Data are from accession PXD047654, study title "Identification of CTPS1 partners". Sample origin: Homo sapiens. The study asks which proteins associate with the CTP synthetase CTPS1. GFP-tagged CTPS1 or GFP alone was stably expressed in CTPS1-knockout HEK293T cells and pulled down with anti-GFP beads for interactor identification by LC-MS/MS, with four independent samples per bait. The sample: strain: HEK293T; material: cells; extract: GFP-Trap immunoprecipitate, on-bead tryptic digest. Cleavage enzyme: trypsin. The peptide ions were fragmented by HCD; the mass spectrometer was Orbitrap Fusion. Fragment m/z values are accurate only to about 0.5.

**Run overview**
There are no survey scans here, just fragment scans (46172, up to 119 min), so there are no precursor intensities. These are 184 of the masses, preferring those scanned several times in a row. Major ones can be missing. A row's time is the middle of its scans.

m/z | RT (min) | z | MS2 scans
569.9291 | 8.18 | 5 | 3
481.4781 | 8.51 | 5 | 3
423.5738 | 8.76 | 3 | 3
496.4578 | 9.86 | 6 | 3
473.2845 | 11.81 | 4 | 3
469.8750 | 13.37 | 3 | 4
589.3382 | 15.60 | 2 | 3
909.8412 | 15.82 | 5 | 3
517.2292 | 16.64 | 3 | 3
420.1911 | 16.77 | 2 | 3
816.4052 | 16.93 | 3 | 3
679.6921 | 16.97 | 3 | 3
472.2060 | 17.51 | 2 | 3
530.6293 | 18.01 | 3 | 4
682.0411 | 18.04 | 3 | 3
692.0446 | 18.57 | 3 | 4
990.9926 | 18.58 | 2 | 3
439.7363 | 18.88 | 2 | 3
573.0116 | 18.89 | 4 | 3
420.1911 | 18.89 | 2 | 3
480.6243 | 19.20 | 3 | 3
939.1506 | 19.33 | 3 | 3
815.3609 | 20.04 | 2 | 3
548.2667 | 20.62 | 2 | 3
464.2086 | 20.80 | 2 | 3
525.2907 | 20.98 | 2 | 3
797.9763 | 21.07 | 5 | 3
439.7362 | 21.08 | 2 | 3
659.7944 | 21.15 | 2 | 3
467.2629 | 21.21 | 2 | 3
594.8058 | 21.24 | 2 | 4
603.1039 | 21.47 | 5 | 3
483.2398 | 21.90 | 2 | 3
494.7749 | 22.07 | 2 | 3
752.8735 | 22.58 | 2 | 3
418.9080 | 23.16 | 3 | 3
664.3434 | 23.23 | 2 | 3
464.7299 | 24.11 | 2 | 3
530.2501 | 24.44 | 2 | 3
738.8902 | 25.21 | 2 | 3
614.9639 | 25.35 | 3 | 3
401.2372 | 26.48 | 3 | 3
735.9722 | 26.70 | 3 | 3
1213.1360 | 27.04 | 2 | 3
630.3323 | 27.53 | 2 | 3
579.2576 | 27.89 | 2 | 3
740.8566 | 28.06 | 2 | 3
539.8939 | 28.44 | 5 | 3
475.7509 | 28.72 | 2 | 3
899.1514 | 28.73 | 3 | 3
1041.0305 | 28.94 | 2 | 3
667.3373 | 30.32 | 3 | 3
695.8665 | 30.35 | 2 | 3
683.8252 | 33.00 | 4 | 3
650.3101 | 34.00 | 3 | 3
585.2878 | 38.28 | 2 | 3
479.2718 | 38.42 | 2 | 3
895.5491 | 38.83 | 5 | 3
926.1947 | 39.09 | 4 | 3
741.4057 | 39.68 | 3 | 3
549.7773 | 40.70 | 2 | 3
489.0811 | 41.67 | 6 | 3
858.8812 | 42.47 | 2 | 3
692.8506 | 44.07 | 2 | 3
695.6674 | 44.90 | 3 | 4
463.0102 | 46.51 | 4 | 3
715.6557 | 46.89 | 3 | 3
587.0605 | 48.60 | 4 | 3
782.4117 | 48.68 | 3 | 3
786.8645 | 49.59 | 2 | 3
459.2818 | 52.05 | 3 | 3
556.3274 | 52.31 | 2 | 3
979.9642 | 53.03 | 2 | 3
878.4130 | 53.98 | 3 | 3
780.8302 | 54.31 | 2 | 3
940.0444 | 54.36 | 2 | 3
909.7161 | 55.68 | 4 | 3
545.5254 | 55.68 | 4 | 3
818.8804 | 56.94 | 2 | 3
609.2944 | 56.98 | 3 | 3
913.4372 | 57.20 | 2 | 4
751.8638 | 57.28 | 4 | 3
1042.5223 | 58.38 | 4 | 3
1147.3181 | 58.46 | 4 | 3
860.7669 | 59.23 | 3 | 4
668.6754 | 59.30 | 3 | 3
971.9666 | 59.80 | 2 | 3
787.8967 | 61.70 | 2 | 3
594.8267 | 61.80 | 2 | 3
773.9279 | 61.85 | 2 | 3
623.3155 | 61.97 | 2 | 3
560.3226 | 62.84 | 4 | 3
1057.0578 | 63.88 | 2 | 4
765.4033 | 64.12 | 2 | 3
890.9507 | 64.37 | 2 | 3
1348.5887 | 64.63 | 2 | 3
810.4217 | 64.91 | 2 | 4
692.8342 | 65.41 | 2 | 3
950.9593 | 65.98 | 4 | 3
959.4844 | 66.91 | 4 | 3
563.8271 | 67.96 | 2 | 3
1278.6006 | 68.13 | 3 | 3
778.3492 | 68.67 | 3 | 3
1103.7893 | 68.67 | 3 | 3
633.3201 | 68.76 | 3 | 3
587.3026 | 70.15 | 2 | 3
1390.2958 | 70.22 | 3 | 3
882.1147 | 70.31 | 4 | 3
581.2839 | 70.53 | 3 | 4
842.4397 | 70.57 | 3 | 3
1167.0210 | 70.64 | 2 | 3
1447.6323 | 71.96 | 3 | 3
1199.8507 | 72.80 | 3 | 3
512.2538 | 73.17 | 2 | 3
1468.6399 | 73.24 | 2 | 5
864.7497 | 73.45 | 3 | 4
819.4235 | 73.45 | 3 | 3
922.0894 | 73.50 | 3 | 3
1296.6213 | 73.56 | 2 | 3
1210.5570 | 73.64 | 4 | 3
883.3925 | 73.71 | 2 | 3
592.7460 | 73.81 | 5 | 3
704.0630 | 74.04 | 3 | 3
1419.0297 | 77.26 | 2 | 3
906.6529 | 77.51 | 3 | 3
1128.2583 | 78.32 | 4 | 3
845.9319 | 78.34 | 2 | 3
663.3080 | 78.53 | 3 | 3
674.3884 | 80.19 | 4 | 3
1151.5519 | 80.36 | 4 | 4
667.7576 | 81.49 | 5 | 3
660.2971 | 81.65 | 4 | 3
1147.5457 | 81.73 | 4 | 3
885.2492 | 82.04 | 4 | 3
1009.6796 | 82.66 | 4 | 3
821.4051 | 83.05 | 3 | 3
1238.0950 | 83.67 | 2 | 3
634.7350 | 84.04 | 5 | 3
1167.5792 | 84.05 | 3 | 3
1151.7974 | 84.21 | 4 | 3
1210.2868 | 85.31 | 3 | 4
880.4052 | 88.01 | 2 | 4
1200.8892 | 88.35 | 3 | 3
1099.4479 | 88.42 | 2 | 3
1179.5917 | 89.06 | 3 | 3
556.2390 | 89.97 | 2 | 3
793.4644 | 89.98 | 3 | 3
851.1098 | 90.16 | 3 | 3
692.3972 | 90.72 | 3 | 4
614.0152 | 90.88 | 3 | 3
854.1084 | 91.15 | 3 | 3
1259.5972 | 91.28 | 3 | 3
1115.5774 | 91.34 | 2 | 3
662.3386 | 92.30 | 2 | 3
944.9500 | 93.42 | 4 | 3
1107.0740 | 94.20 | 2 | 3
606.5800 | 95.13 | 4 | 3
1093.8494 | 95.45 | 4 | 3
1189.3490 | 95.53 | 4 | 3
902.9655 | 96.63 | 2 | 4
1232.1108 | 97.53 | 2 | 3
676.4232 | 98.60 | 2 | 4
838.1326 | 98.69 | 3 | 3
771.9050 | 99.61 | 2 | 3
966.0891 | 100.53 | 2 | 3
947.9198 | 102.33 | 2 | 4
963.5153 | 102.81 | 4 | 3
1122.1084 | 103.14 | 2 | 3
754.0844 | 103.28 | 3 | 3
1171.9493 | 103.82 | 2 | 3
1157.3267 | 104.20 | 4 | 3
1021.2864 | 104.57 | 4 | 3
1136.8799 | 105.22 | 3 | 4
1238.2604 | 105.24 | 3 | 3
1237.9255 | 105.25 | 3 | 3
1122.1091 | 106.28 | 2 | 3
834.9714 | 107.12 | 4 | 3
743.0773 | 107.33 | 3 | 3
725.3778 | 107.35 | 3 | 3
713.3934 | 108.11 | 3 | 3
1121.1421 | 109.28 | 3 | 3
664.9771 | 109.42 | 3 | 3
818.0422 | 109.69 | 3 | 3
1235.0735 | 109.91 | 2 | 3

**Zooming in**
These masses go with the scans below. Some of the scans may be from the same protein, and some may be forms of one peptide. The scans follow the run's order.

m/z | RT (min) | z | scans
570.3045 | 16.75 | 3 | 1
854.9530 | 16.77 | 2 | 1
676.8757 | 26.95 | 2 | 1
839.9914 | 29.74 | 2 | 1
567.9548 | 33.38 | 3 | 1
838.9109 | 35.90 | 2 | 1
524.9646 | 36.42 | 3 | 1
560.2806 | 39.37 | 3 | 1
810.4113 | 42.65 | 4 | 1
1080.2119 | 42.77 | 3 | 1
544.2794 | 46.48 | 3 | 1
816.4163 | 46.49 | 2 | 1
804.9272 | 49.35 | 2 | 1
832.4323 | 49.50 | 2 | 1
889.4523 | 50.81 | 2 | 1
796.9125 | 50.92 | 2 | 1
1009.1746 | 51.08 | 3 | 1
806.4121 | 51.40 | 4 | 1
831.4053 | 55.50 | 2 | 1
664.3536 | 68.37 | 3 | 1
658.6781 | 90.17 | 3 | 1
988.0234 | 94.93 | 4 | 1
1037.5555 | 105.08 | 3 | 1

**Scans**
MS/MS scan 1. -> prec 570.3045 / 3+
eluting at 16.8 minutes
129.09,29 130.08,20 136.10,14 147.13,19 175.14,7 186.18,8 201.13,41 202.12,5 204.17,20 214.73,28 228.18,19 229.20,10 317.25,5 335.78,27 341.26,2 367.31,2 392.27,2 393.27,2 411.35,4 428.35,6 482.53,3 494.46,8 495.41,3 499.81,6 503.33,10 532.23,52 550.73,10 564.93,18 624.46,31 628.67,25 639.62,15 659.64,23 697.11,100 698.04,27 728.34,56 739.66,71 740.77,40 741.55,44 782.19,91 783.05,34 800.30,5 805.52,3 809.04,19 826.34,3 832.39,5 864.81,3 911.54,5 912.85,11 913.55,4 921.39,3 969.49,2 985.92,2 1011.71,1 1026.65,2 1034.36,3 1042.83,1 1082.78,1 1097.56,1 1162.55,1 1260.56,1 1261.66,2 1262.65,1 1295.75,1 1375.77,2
Suggested sequence: DLYTTGRRESVNLGK
How sure: 99%
Matched peaks: 697.11 b12++, 782.19 b14++, 532.23 y14+++, 201.13 a2, 129.09 y1-H2O, 659.64 y12++, 204.17 y2, 147.13 y1, 639.62 b11++, 136.10 Y immonium, 186.18 y2-H2O, 494.46 y13+++, 317.25 y3, 482.53 b8++, 1375.77 b12-NH3, 392.27 b3

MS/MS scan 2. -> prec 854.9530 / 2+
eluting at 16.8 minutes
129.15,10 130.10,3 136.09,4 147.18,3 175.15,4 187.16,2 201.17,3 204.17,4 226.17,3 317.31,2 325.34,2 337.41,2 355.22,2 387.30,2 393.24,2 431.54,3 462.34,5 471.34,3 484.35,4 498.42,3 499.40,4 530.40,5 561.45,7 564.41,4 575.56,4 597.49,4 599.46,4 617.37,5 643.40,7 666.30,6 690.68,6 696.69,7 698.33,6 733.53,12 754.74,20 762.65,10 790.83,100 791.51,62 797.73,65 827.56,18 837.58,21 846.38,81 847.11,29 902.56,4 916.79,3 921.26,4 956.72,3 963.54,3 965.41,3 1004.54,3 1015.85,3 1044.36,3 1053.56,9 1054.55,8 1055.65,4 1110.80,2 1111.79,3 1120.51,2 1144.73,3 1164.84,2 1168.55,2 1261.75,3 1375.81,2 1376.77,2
Same neutral mass as scan 1, at another charge and at about the same time. Shared peaks include that scan's y1, y2 and y3.
Suggested sequence: DLYTTGRRESVNLGK
How sure: 99%
Matched peaks: 846.38 precursor-H2O++, 797.73 y14++, 129.15 y1-H2O, 617.37 y6, 530.40 y5, 136.09 Y immonium, 599.46 y6-H2O, 902.56 y8, 204.17 y2, 201.17 a2, 963.54 b8, 147.18 y1, 1261.75 b11-NH3, 187.16 y2-NH3, 317.31 y3, 1376.77 b12-NH3 isotope, 1375.81 b12-NH3

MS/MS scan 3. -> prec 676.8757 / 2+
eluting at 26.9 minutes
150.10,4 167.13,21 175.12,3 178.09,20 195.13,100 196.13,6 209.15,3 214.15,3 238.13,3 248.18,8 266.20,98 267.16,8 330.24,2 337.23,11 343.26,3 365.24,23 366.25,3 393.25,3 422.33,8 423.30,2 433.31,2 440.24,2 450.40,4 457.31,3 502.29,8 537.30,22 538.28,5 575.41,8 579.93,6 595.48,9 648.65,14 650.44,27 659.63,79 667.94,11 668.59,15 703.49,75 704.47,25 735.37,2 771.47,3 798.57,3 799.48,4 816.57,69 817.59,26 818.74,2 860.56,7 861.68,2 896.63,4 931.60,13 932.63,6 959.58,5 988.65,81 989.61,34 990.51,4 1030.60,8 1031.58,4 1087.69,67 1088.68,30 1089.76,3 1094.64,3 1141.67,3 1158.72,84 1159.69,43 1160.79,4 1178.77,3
Suggested sequence: GHAVGDIPGVRFK
How sure: 99%
Matched peaks: 195.13 b2, 266.20 b3, 1158.72 y11, 988.65 y9, 703.49 y6, 816.57 y7, 1087.69 y10, 1159.69 y11 isotope, 989.61 y9 isotope, 1088.68 y10 isotope, 650.44 b7, 817.59 y7 isotope, 704.47 y6 isotope, 365.24 b4, 537.30 b6, 167.13 a2, 178.09 b2-NH3, 648.65 y12++, 931.60 y8, 337.23 a4, 667.94 precursor-H2O++, 248.18 b3-H2O, 422.33 b5, 932.63 y8 isotope, 579.93 y11++, 538.28 b6 isotope, 450.40 y3, 799.48 y7-NH3, 1141.67 y11-NH3, 238.13 a3, 366.25 b4 isotope, 798.57 y7-H2O, 1178.77 a12, 433.31 y3-NH3, 423.30 b5 isotope

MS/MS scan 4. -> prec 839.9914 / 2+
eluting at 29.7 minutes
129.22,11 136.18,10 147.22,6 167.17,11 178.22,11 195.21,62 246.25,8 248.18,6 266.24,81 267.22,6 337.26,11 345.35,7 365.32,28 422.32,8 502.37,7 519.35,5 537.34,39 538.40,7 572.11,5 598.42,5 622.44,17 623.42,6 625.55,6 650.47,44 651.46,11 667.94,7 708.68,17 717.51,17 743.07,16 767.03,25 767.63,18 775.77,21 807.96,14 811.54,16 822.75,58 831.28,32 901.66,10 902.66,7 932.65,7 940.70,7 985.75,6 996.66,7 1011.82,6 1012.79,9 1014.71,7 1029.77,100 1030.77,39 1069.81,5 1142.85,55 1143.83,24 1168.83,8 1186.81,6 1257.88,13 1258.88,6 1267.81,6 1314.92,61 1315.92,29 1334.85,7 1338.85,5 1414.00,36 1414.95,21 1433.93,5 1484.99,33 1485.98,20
Relative to scan 3, the neutral mass is about 326.23 Da heavier. Shared peaks include scan 3's b2, b3, b4, b5, b6 and b7. Shifted by that mass: scan 3's y6 to 1029.77 (y9 here), y7 to 1142.85 (y10 here), y8 to 1257.88 (y11 here), y9 to 1314.92 (y12 here), y10 to 1414.00 (y13 here).
Suggested sequence: GHAVGDIPGVRFKVVK
How sure: 99%
Matched peaks: 1029.77 y9, 266.24 b3, 195.21 b2, 1314.92 y12, 1142.85 y10, 650.47 b7, 537.34 b6, 1030.77 y9 isotope, 1414.00 y13, 1484.99 y14, 831.28 precursor-H2O++, 1315.92 y12 isotope, 365.32 b4, 767.03 b15++, 1143.83 y10 isotope, 1414.95 y13 isotope, 1485.98 y14 isotope, 708.68 b14-H2O++, 717.51 b14++, 622.44 a7, 811.54 y15++, 743.07 y14++, 1257.88 y11, 129.22 y1-H2O, 337.26 a4, 651.46 b7 isotope, 167.17 a2, 1012.79 y9-NH3, 246.25 y2, 422.32 b5, 345.35 y3, 1334.85 b13, 667.94 b13++, 538.40 b6 isotope, 932.65 y8, 1258.88 y11 isotope, 1011.82 y9-H2O, 147.22 y1, 248.18 b3-H2O, 1433.93 b14, 519.35 b6-H2O, 572.11 y10++

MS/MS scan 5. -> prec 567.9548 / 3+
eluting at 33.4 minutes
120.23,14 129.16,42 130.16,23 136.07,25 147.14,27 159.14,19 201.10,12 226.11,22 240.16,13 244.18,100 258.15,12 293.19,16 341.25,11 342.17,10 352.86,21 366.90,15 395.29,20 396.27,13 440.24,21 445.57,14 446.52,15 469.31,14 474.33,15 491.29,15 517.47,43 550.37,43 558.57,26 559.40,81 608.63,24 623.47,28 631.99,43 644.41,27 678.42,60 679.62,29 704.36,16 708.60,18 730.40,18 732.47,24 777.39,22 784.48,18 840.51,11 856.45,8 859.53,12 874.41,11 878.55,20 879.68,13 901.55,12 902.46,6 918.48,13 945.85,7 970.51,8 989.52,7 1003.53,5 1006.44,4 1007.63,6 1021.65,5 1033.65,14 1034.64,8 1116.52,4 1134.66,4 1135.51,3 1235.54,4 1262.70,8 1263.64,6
Suggested sequence: HRYQFWDTQPVPK
How sure: 99%
Matched peaks: 244.18 y2, 559.40 y9++, 631.99 b9++, 517.47 b7++, 550.37 y5-H2O, 129.16 y1-H2O, 623.47 y10++, 147.14 y1, 136.07 Y immonium, 732.47 b5, 226.11 y2-H2O, 440.24 y4 or b3-NH3, 159.14 W immonium, 784.48 y7, 293.19 b4++, 704.36 a5, 366.90 b5++, 120.23 F immonium, 918.48 b6, 970.51 y8, 1262.70 b9, 1263.64 b9 isotope, 1116.52 b8-H2O, 1134.66 b8, 1135.51 b8 isotope

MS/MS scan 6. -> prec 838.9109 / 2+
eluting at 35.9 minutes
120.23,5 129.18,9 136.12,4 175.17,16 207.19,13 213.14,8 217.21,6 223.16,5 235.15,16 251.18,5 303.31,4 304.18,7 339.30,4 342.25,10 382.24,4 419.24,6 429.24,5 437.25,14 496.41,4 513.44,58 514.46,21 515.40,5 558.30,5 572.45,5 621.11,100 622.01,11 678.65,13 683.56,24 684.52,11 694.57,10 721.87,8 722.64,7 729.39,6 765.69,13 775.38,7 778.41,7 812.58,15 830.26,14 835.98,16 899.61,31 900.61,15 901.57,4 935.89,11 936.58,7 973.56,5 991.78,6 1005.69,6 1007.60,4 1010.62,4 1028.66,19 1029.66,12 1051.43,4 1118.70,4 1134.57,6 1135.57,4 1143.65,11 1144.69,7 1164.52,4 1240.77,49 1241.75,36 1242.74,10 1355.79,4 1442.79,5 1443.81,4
Suggested sequence: FSSDPDESEGIPLKR
How sure: 99%
Matched peaks: 621.11 y11++, 513.44 y4, 1240.77 y11, 1241.75 y11 isotope, 899.61 y8, 683.56 y6, 514.46 y4 isotope, 1028.66 y9, 175.17 y1, 235.15 b2, 900.61 y8 isotope, 812.58 y7, 830.26 precursor-H2O++, 437.25 b4, 678.65 y12++, 207.19 a2, 765.69 y14++, 1029.66 y9 isotope, 1143.65 y10, 684.52 y6 isotope, 721.87 y13++, 1144.69 y10 isotope, 304.18 b3-H2O, 778.41 b7, 419.24 b4-H2O, 217.21 b2-H2O, 1442.79 y13, 572.45 y10++, 1164.52 b11, 1443.81 y13 isotope, 1010.62 y9-H2O, 303.31 y2, 496.41 y4-NH3, 1355.79 y12, 1051.43 b10

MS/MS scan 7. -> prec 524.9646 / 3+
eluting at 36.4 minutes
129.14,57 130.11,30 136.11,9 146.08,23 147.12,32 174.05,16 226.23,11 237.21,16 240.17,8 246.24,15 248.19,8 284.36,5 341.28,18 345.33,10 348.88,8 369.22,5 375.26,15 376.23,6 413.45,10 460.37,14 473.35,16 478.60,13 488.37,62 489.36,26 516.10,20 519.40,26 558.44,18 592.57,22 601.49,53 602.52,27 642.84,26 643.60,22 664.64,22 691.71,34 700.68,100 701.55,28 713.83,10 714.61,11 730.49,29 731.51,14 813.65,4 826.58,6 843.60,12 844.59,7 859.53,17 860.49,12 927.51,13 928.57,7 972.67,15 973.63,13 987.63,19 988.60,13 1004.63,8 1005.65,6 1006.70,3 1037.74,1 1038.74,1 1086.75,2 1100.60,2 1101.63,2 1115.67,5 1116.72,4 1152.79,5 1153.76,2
Suggested sequence: [Acetyl]-MDTLDRVVKPKTK
How sure: 99%
Matched peaks: 700.68 y12++, 129.14 y1-H2O, 601.49 y5, 147.12 y1, 602.52 y5 isotope, 642.84 y11++, 519.40 precursor-H2O+++, 146.08 a1, 592.57 y10++, 473.35 y4, 174.05 b1, 237.21 y4++, 972.67 b8, 478.60 y8++, 713.83 b12++, 248.19 y2, 1100.60 b9

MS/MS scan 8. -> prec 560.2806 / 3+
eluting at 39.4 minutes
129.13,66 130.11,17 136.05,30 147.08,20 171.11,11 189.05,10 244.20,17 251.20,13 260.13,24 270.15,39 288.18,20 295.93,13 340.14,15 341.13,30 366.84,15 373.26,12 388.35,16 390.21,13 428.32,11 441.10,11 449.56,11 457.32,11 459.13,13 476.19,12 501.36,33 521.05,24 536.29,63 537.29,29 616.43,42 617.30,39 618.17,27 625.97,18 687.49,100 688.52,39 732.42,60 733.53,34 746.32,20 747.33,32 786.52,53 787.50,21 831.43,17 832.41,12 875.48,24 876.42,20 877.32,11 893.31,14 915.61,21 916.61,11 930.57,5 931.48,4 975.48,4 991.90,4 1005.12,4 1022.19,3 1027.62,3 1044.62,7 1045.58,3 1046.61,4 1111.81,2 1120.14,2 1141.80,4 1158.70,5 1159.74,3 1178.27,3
Suggested sequence: QDNYNEEVADLKIK
How sure: 99%
Matched peaks: 687.49 y6, 129.13 y1-H2O, 786.52 y7, 616.43 y5, 688.52 y6 isotope, 501.36 y4, 341.13 b3-NH3, 136.05 Y immonium, 260.13 y2, 915.61 y8, 787.50 y7 isotope, 147.08 y1, 746.32 b6-H2O, 244.20 b2, 388.35 y3, 340.14 b3-H2O, 893.31 b7, 251.20 y4++, 916.61 y8 isotope, 1044.62 y9, 1158.70 y10, 1159.74 y10 isotope, 1027.62 y9-NH3, 1045.58 y9 isotope

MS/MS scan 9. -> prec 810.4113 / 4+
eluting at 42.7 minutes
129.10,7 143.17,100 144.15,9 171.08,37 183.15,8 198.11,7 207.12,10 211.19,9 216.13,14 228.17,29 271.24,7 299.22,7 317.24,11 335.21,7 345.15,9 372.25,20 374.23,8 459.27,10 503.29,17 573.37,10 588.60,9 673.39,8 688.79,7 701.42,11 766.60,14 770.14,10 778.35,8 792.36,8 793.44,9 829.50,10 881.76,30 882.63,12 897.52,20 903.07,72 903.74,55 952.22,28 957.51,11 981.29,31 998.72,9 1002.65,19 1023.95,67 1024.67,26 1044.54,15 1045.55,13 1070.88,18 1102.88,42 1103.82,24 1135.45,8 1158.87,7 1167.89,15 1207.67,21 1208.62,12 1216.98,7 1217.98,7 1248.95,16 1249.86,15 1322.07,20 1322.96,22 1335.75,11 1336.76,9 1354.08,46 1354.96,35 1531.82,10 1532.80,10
Suggested sequence: AVGASFPLYEPAKM[Oxidation]KTPVQYSQQQNSPQK
How sure: 99%
Matched peaks: 143.17 a2, 903.07 b17++ or y23+++, 1023.95 y27+++, 1354.08 y23++, 1102.88 y19++, 171.08 b2, 981.29 y25+++, 228.17 b3, 952.22 y24+++ or b18++, 1207.67 y10, 372.25 y3, 1248.95 y21++, 1044.54 y9, 766.60 y13++, 1208.62 y10 isotope, 701.42 y6, 957.51 y8, 1335.75 y11, 1532.80 y13 isotope, 829.50 y7, 459.27 y4, 1531.82 y13, 573.37 y5, 1336.76 y11 isotope, 778.35 y20+++, 271.24 a4, 129.10 y1-H2O, 299.22 b4

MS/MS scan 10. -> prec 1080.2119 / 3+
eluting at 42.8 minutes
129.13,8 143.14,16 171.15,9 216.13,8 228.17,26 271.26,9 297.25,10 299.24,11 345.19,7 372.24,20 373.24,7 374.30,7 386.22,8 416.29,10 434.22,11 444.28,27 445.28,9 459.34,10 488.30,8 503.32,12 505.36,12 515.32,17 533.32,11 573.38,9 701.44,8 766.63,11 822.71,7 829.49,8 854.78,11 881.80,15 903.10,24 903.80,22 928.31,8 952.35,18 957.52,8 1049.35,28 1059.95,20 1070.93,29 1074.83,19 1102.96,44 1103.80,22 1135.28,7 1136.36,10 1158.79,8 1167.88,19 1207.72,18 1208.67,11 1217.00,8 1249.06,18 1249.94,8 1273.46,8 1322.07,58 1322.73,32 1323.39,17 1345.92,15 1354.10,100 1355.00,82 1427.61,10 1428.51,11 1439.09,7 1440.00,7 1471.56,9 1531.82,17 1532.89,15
Same neutral mass as scan 9, in a different charge state and at about the same time. Shared peaks include scan 9's y7, y8, y10, y13, y13++, y19++, y21++ and y23++.
Suggested sequence: AVGASFPLYEPAKM[Oxidation]KTPVQYSQQQNSPQK
How sure: 99%
Matched peaks: 1354.10 y23++, 1102.96 y19++, 228.17 b3, 903.10 b17++ or y23+++, 372.24 y3, 1207.72 y10, 1249.06 y21++, 515.32 b6-H2O, 1531.82 y13, 143.14 a2, 1532.89 y13 isotope, 505.36 a6, 854.78 b16++, 1208.67 y10 isotope, 766.63 y13++, 533.32 b6, 299.24 b4, 459.34 y4, 1427.61 y24++, 573.38 y5, 271.26 a4, 171.15 b2, 701.44 y6, 829.49 y7, 386.22 b5, 129.13 y1-H2O, 957.52 y8, 373.24 y3 isotope

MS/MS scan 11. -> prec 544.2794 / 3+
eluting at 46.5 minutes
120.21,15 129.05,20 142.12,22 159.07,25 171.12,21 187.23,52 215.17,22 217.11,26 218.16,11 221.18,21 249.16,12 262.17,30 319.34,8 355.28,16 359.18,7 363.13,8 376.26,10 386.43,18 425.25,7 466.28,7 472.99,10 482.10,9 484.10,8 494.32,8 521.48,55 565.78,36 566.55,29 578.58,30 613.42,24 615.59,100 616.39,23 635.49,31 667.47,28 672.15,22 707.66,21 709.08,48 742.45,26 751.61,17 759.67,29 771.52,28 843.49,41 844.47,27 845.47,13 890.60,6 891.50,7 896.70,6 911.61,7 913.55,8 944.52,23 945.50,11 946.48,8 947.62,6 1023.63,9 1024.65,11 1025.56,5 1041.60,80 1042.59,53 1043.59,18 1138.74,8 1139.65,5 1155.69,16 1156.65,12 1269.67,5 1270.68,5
Suggested sequence: LTFNNPTTEFRYK
How sure: 99%
Matched peaks: 1041.60 y8, 521.48 y8++, 1042.59 y8 isotope, 187.23 a2, 709.08 y11++, 843.49 y6, 635.49 y10++, 578.58 y9++, 759.67 y12++, 844.47 y6 isotope, 742.45 y5, 613.42 y4, 944.52 y7, 215.17 b2, 1155.69 y9, 120.21 F immonium, 1156.65 y9 isotope, 945.50 y7 isotope, 472.99 y7++, 466.28 y3, 1269.67 y10

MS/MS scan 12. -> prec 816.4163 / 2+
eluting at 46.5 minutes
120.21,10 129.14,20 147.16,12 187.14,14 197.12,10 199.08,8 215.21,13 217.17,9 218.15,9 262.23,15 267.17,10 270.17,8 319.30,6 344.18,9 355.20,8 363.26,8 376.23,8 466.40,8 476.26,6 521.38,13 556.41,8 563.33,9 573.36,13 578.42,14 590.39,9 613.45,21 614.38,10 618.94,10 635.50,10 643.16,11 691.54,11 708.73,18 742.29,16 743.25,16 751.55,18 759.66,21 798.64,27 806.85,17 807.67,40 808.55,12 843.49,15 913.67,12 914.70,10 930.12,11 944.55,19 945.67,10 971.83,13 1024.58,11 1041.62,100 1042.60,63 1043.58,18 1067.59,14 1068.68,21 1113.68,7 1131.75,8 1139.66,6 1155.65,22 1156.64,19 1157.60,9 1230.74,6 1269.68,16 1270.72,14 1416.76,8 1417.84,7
Suggested sequence: LTFNNPTTEFRYK isolated at M+1
How sure: 99%
Matched peaks: 1041.62 y8, 1042.60 y8 isotope, 1155.65 y9, 759.66 y12++, 613.45 y4, 129.14 y1-H2O, 944.55 y7, 1156.64 y9 isotope, 806.85 precursor-H2O++, 742.29 y5, 1269.68 y10, 843.49 y6, 187.14 a2, 1270.72 y10 isotope, 578.42 y9++, 573.36 b5-NH3, 215.21 b2, 521.38 y8++, 147.16 y1, 1024.58 y8-NH3, 945.67 y7 isotope, 635.50 y10++, 120.21 F immonium, 614.38 y4 isotope, 197.12 b2-H2O, 344.18 b3-H2O, 590.39 b5, 1416.76 y11, 466.40 y3, 1417.84 y11 isotope, 476.26 b4

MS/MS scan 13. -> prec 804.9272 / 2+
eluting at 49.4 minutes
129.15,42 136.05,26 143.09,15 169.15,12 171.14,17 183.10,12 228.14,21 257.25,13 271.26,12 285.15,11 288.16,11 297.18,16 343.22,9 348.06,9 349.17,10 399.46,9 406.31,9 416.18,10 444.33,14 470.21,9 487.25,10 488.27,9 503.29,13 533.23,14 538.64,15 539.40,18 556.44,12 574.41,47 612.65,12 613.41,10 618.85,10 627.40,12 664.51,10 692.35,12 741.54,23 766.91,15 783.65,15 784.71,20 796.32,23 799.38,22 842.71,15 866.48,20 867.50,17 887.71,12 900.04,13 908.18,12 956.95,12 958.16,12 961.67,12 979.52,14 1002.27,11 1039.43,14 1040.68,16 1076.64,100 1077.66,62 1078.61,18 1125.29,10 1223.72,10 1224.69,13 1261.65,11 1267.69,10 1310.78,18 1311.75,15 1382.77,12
Against scan 10, the neutral mass is about 1629.77 Da lighter. Shared peaks include that scan's b2, b3 and b6. Moved by the same mass, divided by the ion's charge: scan 10's y24++ to 612.65 (y10++ here).
Suggested sequence: AVGASFPLYEPAKMK
How sure: 99%
Matched peaks: 1076.64 y9, 1077.66 y9 isotope, 574.41 y5, 129.15 y1-H2O, 136.05 Y immonium, 228.14 b3, 866.48 y7, 1310.78 y11, 171.14 b2, 1311.75 y11 isotope, 143.09 a2, 979.52 y8, 533.23 b6, 612.65 y10++, 556.44 y5-H2O, 271.26 a4, 1223.72 y10, 406.31 y3

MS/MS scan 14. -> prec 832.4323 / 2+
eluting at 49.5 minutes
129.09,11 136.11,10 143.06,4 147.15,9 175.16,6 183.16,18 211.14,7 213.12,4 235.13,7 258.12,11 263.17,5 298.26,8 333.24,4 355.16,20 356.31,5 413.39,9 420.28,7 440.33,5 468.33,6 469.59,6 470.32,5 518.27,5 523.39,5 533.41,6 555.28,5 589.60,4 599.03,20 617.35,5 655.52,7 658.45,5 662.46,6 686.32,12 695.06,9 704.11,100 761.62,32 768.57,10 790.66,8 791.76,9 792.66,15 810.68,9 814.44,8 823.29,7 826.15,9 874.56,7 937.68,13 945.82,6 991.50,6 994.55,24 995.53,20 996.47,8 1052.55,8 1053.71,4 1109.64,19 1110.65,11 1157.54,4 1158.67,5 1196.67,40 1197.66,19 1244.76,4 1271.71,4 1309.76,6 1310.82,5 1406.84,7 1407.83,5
Suggested sequence: AADPISGDFKEISSVK
How sure: 99%
Matched peaks: 704.11 y13++, 1196.67 y11, 761.62 y14++, 355.16 b4, 599.03 y11++, 1197.66 y11 isotope, 1109.64 y10, 937.68 y8, 258.12 b3, 1110.65 y10 isotope, 129.09 y1-H2O, 147.15 y1, 695.06 y13-H2O++, 790.66 y7, 1052.55 y9, 655.52 y12++, 874.56 b9, 1406.84 y13, 420.28 y4, 533.41 y5, 1309.76 y12, 662.46 y6, 468.33 b5, 1407.83 y13 isotope, 440.33 a5, 555.28 b6, 356.31 b4 isotope, 1310.82 y12 isotope, 1244.76 b12, 143.06 b2, 333.24 y3, 1053.71 y9 isotope

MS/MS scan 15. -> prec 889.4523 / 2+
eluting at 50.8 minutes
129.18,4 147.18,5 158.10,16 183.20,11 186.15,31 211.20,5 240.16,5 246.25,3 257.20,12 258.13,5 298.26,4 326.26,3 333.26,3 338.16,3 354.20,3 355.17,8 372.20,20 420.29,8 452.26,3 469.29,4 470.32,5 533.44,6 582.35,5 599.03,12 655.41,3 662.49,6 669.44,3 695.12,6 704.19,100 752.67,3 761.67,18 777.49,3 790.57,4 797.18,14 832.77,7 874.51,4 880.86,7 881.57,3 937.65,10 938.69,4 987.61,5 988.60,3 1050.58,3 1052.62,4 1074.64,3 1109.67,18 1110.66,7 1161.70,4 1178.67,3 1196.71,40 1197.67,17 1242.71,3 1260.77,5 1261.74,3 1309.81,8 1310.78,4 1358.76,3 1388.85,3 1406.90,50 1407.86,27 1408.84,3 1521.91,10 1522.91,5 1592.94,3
Against scan 14, the neutral mass is about 114.04 Da heavier. Shared peaks include scan 14's y10, y11, y11++, y12, y12++, y13, y13++ and y14++. Moved by the same mass: that scan's b2 to 257.20 (b3 here), b3 to 372.20 (b4 here), b4 to 469.29 (b5 here), b5 to 582.35 (b6 here), b6 to 669.44 (b7 here).
Suggested sequence: NAADPISGDFKEISSVK
How sure: 99%
Matched peaks: 704.19 y13++, 1406.90 y13, 1196.71 y11, 186.15 b2, 1407.86 y13 isotope, 372.20 b4, 1109.67 y10, 761.67 y14++, 1197.67 y11 isotope, 158.10 a2, 797.18 y15++, 599.03 y11++, 257.20 b3, 1521.91 y14, 937.65 y8, 420.29 y4, 355.17 b4-NH3, 1309.81 y12, 1110.66 y10 isotope, 832.77 y16++, 662.49 y6, 533.44 y5, 147.18 y1, 582.35 b6, 1522.91 y14 isotope, 240.16 b3-NH3, 469.29 b5, 790.57 y7, 938.69 y8 isotope, 1310.78 y12 isotope, 1052.62 y9, 129.18 y1-H2O, 1388.85 y13-H2O, 333.26 y3, 354.20 b4-H2O, 1592.94 y15, 669.44 b7, 1178.67 y11-H2O, 246.25 y2, 655.41 y12++, 1358.76 b13, 452.26 b5-NH3

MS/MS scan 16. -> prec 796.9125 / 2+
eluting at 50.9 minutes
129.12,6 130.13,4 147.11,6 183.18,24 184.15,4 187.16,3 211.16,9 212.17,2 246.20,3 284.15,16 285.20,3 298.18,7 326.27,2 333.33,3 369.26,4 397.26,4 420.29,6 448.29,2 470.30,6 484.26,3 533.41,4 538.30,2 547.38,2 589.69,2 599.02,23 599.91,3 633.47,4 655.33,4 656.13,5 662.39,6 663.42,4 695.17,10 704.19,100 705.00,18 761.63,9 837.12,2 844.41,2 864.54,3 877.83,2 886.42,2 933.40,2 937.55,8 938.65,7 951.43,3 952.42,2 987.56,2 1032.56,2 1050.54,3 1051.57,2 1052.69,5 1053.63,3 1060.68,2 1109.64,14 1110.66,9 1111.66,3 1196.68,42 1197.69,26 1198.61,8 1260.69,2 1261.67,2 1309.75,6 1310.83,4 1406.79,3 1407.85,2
Compared with scan 14, this peptide measures about 71.04 Da lighter. Shared peaks include that scan's y9, y10, y11, y11++, y12, y13, y13++ and y14++. Shifted by that mass: scan 14's b3 to 187.16 (b2 here), b4 to 284.15 (b3 here), b5 to 397.26 (b4 here), b6 to 484.26 (b5 here).
Suggested sequence: ADPISGDFKEISSVK
How sure: 99%
Matched peaks: 704.19 y13++, 1196.68 y11, 1197.69 y11 isotope, 599.02 y11++, 284.15 b3, 1109.64 y10, 695.17 y13-H2O++, 1110.66 y10 isotope, 761.63 y14++, 937.55 y8, 147.11 y1, 662.39 y6, 129.12 y1-H2O, 420.29 y4, 1309.75 y12, 1052.69 y9, 369.26 a4, 1310.83 y12 isotope, 533.41 y5, 397.26 b4, 663.42 y6 isotope, 187.16 b2, 333.33 y3, 484.26 b5, 246.20 y2, 1406.79 y13, 1053.63 y9 isotope, 1032.56 a10, 1407.85 y13 isotope, 1260.69 b12

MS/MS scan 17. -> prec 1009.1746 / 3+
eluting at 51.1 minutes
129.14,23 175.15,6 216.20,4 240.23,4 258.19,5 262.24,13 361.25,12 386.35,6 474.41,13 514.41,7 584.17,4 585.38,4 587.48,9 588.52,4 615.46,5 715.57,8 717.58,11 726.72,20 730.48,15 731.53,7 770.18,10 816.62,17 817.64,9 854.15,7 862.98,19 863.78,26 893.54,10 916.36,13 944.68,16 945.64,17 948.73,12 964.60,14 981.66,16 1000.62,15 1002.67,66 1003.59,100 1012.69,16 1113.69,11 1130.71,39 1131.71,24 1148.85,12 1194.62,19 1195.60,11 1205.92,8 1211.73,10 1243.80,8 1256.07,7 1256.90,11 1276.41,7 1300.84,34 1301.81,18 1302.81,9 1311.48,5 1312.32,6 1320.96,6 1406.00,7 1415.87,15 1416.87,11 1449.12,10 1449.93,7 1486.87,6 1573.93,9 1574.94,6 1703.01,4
Suggested sequence: KSGLQTDYATEKESADGLQGETQLLVSR isolated at M+1
How sure: 70%
Alternatives: KSGLQTDYATEKESADGLQ[Deamidated]GETQLLVSR 5%
Matched peaks, taking the likeliest candidate: 1002.67 y9, 1130.71 y10, 1300.84 y12, 1131.71 y10 isotope, 726.72 b13++, 1194.62 b11, 862.98 b16++, 1301.81 y12 isotope, 945.64 y8, 816.62 y7, 730.48 b7, 1415.87 y13, 964.60 b9, 474.41 y4, 262.24 y2, 916.36 y17++, 361.25 y3, 1416.87 y13 isotope, 1195.60 b11 isotope, 1113.69 y10-NH3, 770.18 b14++, 893.54 b8, 1449.12 y27++, 587.48 y5, 1573.93 y15, 817.64 y7 isotope, 1243.80 y11, 715.57 y6, 1205.92 y22++, 854.15 b16-H2O++, 1276.41 b24++, 1256.07 y23++, 731.53 b7 isotope, 514.41 b5, 1486.87 y14, 386.35 b4, 1574.94 y15 isotope, 175.15 y1, 615.46 b6, 1311.48 y24-H2O++, 216.20 b2, 588.52 y5 isotope, 1703.01 y16

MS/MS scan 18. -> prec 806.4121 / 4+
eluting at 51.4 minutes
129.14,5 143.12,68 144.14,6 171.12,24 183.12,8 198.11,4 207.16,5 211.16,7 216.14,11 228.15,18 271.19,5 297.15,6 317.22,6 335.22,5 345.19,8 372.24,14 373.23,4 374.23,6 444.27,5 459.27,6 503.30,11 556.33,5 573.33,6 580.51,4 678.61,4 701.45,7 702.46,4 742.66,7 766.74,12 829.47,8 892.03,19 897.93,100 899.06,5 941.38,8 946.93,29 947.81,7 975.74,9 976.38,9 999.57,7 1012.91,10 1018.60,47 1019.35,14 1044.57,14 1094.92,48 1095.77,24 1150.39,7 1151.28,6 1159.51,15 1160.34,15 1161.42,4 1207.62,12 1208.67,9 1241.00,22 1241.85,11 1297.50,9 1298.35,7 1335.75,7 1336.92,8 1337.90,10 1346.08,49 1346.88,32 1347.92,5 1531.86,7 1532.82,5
Compared with scan 10, this peptide measures about 15.99 Da lighter. Recurring here: scan 10's b3, y3, y4, y5, y6, y7, y10 and y13. Shifted by that mass, divided by the ion's charge: scan 10's y19++ to 1094.92, y21++ to 1241.00, y23++ to 1346.08.
Suggested sequence: AVGASFPLYEPAKMKTPVQYSQQQNSPQK
How sure: 99%
Matched peaks: 897.93 y23+++, 143.12 a2, 1346.08 y23++, 1094.92 y19++, 1018.60 y27+++, 946.93 y16++ or y24+++, 171.12 b2, 1241.00 y21++, 228.15 b3, 1159.51 y20++, 372.24 y3, 1044.57 y9, 1207.62 y10, 1297.50 y22++, 975.74 y25+++, 1208.67 y10 isotope, 829.47 y7, 1531.86 y13, 1335.75 y11, 701.45 y6, 573.33 y5, 459.27 y4, 556.33 y5-NH3, 1532.82 y13 isotope, 271.19 a4, 129.14 y1-H2O, 373.23 y3 isotope, 702.46 y6 isotope

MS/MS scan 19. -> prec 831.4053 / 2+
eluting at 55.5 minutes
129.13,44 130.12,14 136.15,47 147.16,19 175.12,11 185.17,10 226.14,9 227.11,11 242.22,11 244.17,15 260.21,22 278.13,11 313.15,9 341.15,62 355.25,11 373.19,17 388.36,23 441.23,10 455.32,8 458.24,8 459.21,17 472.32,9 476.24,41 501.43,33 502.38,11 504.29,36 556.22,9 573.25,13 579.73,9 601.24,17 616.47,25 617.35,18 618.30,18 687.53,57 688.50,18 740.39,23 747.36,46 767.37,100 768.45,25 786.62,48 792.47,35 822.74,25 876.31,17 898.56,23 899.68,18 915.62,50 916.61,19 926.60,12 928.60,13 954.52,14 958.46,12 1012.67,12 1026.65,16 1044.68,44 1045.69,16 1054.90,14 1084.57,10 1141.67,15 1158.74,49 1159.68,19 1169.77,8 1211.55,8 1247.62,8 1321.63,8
Relative to scan 8, the neutral mass is about 17.02 Da lighter. Recurring here: scan 8's y3, y4, y5, y6, y7, y8, y9 and y10. Shifted by that mass: scan 8's b2 to 227.11, b7 to 876.31.
Suggested sequence: [Gln->pyro-Glu]-QDNYNEEVADLKIK
How sure: 99%
Matched peaks: 341.15 b3, 687.53 y6, 915.62 y8, 1158.74 y10, 786.62 y7, 136.15 Y immonium, 747.36 b6, 1044.68 y9, 129.13 y1-H2O, 476.24 a4, 504.29 b4, 501.43 y4, 616.47 y5, 822.74 precursor-H2O++, 898.56 y8-NH3, 388.36 y3, 260.21 y2, 1159.68 y10 isotope, 147.16 y1, 916.61 y8 isotope, 688.50 y6 isotope, 618.30 b5, 601.24 b5-NH3, 876.31 b7, 1026.65 y9-H2O, 1045.69 y9 isotope, 1141.67 y10-NH3, 958.46 b8-NH3, 502.38 y4 isotope, 242.22 y2-H2O, 227.11 b2, 313.15 a3, 1321.63 y11, 458.24 y8++

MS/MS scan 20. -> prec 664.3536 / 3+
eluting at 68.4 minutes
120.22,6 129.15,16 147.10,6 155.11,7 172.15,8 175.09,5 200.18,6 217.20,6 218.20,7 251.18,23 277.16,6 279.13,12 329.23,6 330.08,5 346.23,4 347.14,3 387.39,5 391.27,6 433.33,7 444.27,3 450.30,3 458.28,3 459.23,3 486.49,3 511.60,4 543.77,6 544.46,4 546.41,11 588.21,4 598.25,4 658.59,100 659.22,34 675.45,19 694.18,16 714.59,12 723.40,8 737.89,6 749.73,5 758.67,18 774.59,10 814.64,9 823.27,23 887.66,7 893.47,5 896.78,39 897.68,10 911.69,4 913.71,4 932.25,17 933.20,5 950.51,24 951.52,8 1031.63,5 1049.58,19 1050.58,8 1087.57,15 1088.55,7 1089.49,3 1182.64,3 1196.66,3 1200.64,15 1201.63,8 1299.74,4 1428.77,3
Suggested sequence: QAFEELRDDLVELSKAK
How sure: 99%
Matched peaks: 658.59 precursor-H2O+++, 896.78 y15++, 659.22 b11++, 823.27 y14++ or b14++, 675.45 y6, 758.67 y13++, 932.25 y16++, 129.15 y1-H2O, 694.18 y12++, 1087.57 b9-NH3, 1200.64 b10-NH3, 714.59 b12-H2O++, 546.41 y5, 774.59 y7, 814.64 b14-H2O++ or y14-NH3++, 1201.63 b10-NH3 isotope, 172.15 a2, 723.40 b12++, 1088.55 b9-NH3 isotope, 218.20 y2, 433.33 y4, 147.10 y1, 120.22 F immonium, 217.20 y4++, 588.21 b5-NH3, 346.23 y3, 598.25 y15+++, 1299.74 b11-NH3, 458.28 b4-H2O, 1428.77 b12-NH3, 444.27 y8++

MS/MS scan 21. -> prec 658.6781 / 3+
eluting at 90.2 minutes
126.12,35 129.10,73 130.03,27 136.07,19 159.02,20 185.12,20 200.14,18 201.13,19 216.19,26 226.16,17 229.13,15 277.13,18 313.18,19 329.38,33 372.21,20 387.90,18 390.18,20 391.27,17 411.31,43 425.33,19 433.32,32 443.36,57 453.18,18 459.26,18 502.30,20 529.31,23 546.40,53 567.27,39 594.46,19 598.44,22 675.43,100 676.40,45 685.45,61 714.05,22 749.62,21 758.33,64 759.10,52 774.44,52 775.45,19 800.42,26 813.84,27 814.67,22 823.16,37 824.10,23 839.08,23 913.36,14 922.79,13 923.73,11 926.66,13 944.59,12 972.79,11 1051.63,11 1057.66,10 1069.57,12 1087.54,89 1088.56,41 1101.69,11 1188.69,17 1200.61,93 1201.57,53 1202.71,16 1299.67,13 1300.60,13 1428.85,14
Against scan 20, this peptide measures about 17.03 Da lighter. Recurring here: that scan's y4, y5, y6, y7 and y13++.
Suggested sequence: [Gln->pyro-Glu]-QAFEELRDDLVELSKAK
How sure: 99%
Matched peaks: 675.43 y6, 1200.61 b10, 1087.54 b9, 129.10 y1-H2O, 758.33 y13++, 546.40 y5, 1201.57 b10 isotope, 774.44 y7, 676.40 y6 isotope, 1088.56 b9 isotope, 823.16 y14++, 433.32 y4, 529.31 y5-NH3, 749.62 y13-H2O++, 775.45 y7 isotope, 313.18 b3-NH3, 425.33 y11+++, 201.13 y2-NH3, 200.14 y2-H2O, 459.26 b4, 387.90 y7++, 1299.67 b11

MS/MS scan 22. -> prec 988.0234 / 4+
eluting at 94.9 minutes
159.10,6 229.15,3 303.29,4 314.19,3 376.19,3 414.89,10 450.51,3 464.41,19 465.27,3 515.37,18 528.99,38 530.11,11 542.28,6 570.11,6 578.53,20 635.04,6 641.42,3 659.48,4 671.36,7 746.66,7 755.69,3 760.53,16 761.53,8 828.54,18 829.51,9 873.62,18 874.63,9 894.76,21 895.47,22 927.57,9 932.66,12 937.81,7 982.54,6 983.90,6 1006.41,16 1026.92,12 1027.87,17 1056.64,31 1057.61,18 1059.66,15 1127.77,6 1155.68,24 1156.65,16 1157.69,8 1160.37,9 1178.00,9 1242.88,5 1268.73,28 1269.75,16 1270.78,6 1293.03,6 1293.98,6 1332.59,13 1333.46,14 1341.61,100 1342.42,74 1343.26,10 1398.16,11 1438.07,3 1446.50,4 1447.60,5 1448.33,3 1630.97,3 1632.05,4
Suggested sequence: TRGSIPTDVEVLPTETEIHNEPFLTLWLTQVERK
How sure: 90%
Matched peaks: 1341.61 y22++, 528.99 b10++, 1056.64 b10, 1268.73 b12, 1155.68 b11, 894.76 y22+++, 578.53 b11++, 464.41 b9++, 828.54 b8, 515.37 b5, 873.62 y7, 1057.61 b10 isotope, 760.53 y6, 1269.75 b12 isotope, 1156.65 b11 isotope, 1006.41 y16++, 1059.66 y8, 1398.16 y23++, 414.89 b8++, 1160.37 b21++, 1178.00 y19++, 829.51 b8 isotope, 874.63 y7 isotope, 927.57 b9, 761.53 y6 isotope, 937.81 y15++, 1293.03 y21++, 983.90 precursor-H2O++++, 159.10 W immonium, 635.04 b12++, 1447.60 y24++, 303.29 y2, 659.48 y5, 1632.05 y13 isotope, 1630.97 y13, 641.42 y5-H2O

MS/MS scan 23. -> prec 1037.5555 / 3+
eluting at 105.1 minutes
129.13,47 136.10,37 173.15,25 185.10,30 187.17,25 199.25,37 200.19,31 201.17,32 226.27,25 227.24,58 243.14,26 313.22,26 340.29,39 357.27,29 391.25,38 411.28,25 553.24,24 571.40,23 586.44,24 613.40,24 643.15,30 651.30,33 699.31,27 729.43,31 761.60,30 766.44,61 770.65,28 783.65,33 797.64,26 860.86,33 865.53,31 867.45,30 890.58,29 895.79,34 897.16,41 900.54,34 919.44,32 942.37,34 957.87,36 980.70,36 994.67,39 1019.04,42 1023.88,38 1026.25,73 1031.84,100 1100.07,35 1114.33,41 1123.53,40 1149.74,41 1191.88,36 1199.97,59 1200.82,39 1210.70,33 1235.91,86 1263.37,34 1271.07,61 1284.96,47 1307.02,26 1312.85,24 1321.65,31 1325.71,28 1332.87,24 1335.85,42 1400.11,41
Suggested sequence: QALEEAATADLDITEINKLTAEAIQTPLK
How sure: 90%
Matched peaks: 1031.84 precursor-H2O+++, 766.44 y21+++, 1271.07 y24++, 1199.97 y22++, 129.13 y1-H2O, 1400.11 y26++, 942.37 y17++, 1263.37 b24++, 867.45 b9-H2O, 890.58 y25+++, 357.27 y3, 770.65 y14++ or y7, 699.31 y6, 243.14 y2-NH3, 313.22 b3, 1312.85 y12, 586.44 y5, 553.24 b5-H2O, 571.40 b5

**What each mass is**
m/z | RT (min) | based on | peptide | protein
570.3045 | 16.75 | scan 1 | DLYTTGRRESVNLGK | MKI67
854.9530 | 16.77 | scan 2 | DLYTTGRRESVNLGK | MKI67
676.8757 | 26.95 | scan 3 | GHAVGDIPGVRFK | RPS23
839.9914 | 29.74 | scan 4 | GHAVGDIPGVRFKVVK | RPS23
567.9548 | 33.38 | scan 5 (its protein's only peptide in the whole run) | HRYQFWDTQPVPK | NMT2 (rests on one peptide)
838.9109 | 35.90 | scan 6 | FSSDPDESEGIPLKR | a variant or close relative of MKI67
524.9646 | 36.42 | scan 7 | [Acetyl]-MDTLDRVVKPKTK | RPF2
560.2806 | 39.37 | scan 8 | QDNYNEEVADLKIK | ASCC3
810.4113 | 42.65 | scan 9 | AVGASFPLYEPAKM[Oxidation]KTPVQYSQQQNSPQK | MKI67
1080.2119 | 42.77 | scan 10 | AVGASFPLYEPAKM[Oxidation]KTPVQYSQQQNSPQK | MKI67
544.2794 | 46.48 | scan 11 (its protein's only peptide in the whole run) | LTFNNPTTEFRYK | MLLT1 (rests on one peptide)
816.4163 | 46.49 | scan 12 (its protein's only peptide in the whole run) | LTFNNPTTEFRYK isolated at M+1 | MLLT1 (rests on one peptide)
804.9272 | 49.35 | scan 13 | AVGASFPLYEPAKMK | MKI67
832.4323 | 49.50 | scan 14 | AADPISGDFKEISSVK | MKI67
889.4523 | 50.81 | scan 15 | NAADPISGDFKEISSVK | MKI67
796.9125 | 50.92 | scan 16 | ADPISGDFKEISSVK | MKI67
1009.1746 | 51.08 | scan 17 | KSGLQTDYATEKESADGLQGETQLLVSR isolated at M+1 (uncertain) | MKI67, if the peptide is right
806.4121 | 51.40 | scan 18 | AVGASFPLYEPAKMKTPVQYSQQQNSPQK | MKI67
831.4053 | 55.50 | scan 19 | [Gln->pyro-Glu]-QDNYNEEVADLKIK | ASCC3
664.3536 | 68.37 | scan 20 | QAFEELRDDLVELSKAK | PUM3
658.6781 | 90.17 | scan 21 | [Gln->pyro-Glu]-QAFEELRDDLVELSKAK | PUM3
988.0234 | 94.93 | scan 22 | TRGSIPTDVEVLPTETEIHNEPFLTLWLTQVERK | MKI67
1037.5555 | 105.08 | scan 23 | QALEEAATADLDITEINKLTAEAIQTPLK | CDCA8

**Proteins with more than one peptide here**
- Scans 1, 2, 6, 9, 10, 13, 14, 15, 16, 18 and 22: 8 peptides of Proliferation marker protein Ki-67 (MKI67, P46013) or of its close relatives. Scan 17 may belong here too.
- Scans 3 and 4: 2 peptides of Small ribosomal subunit protein uS12 (RPS23, P62266). These scans cover residues 109-124 of its 143 residues.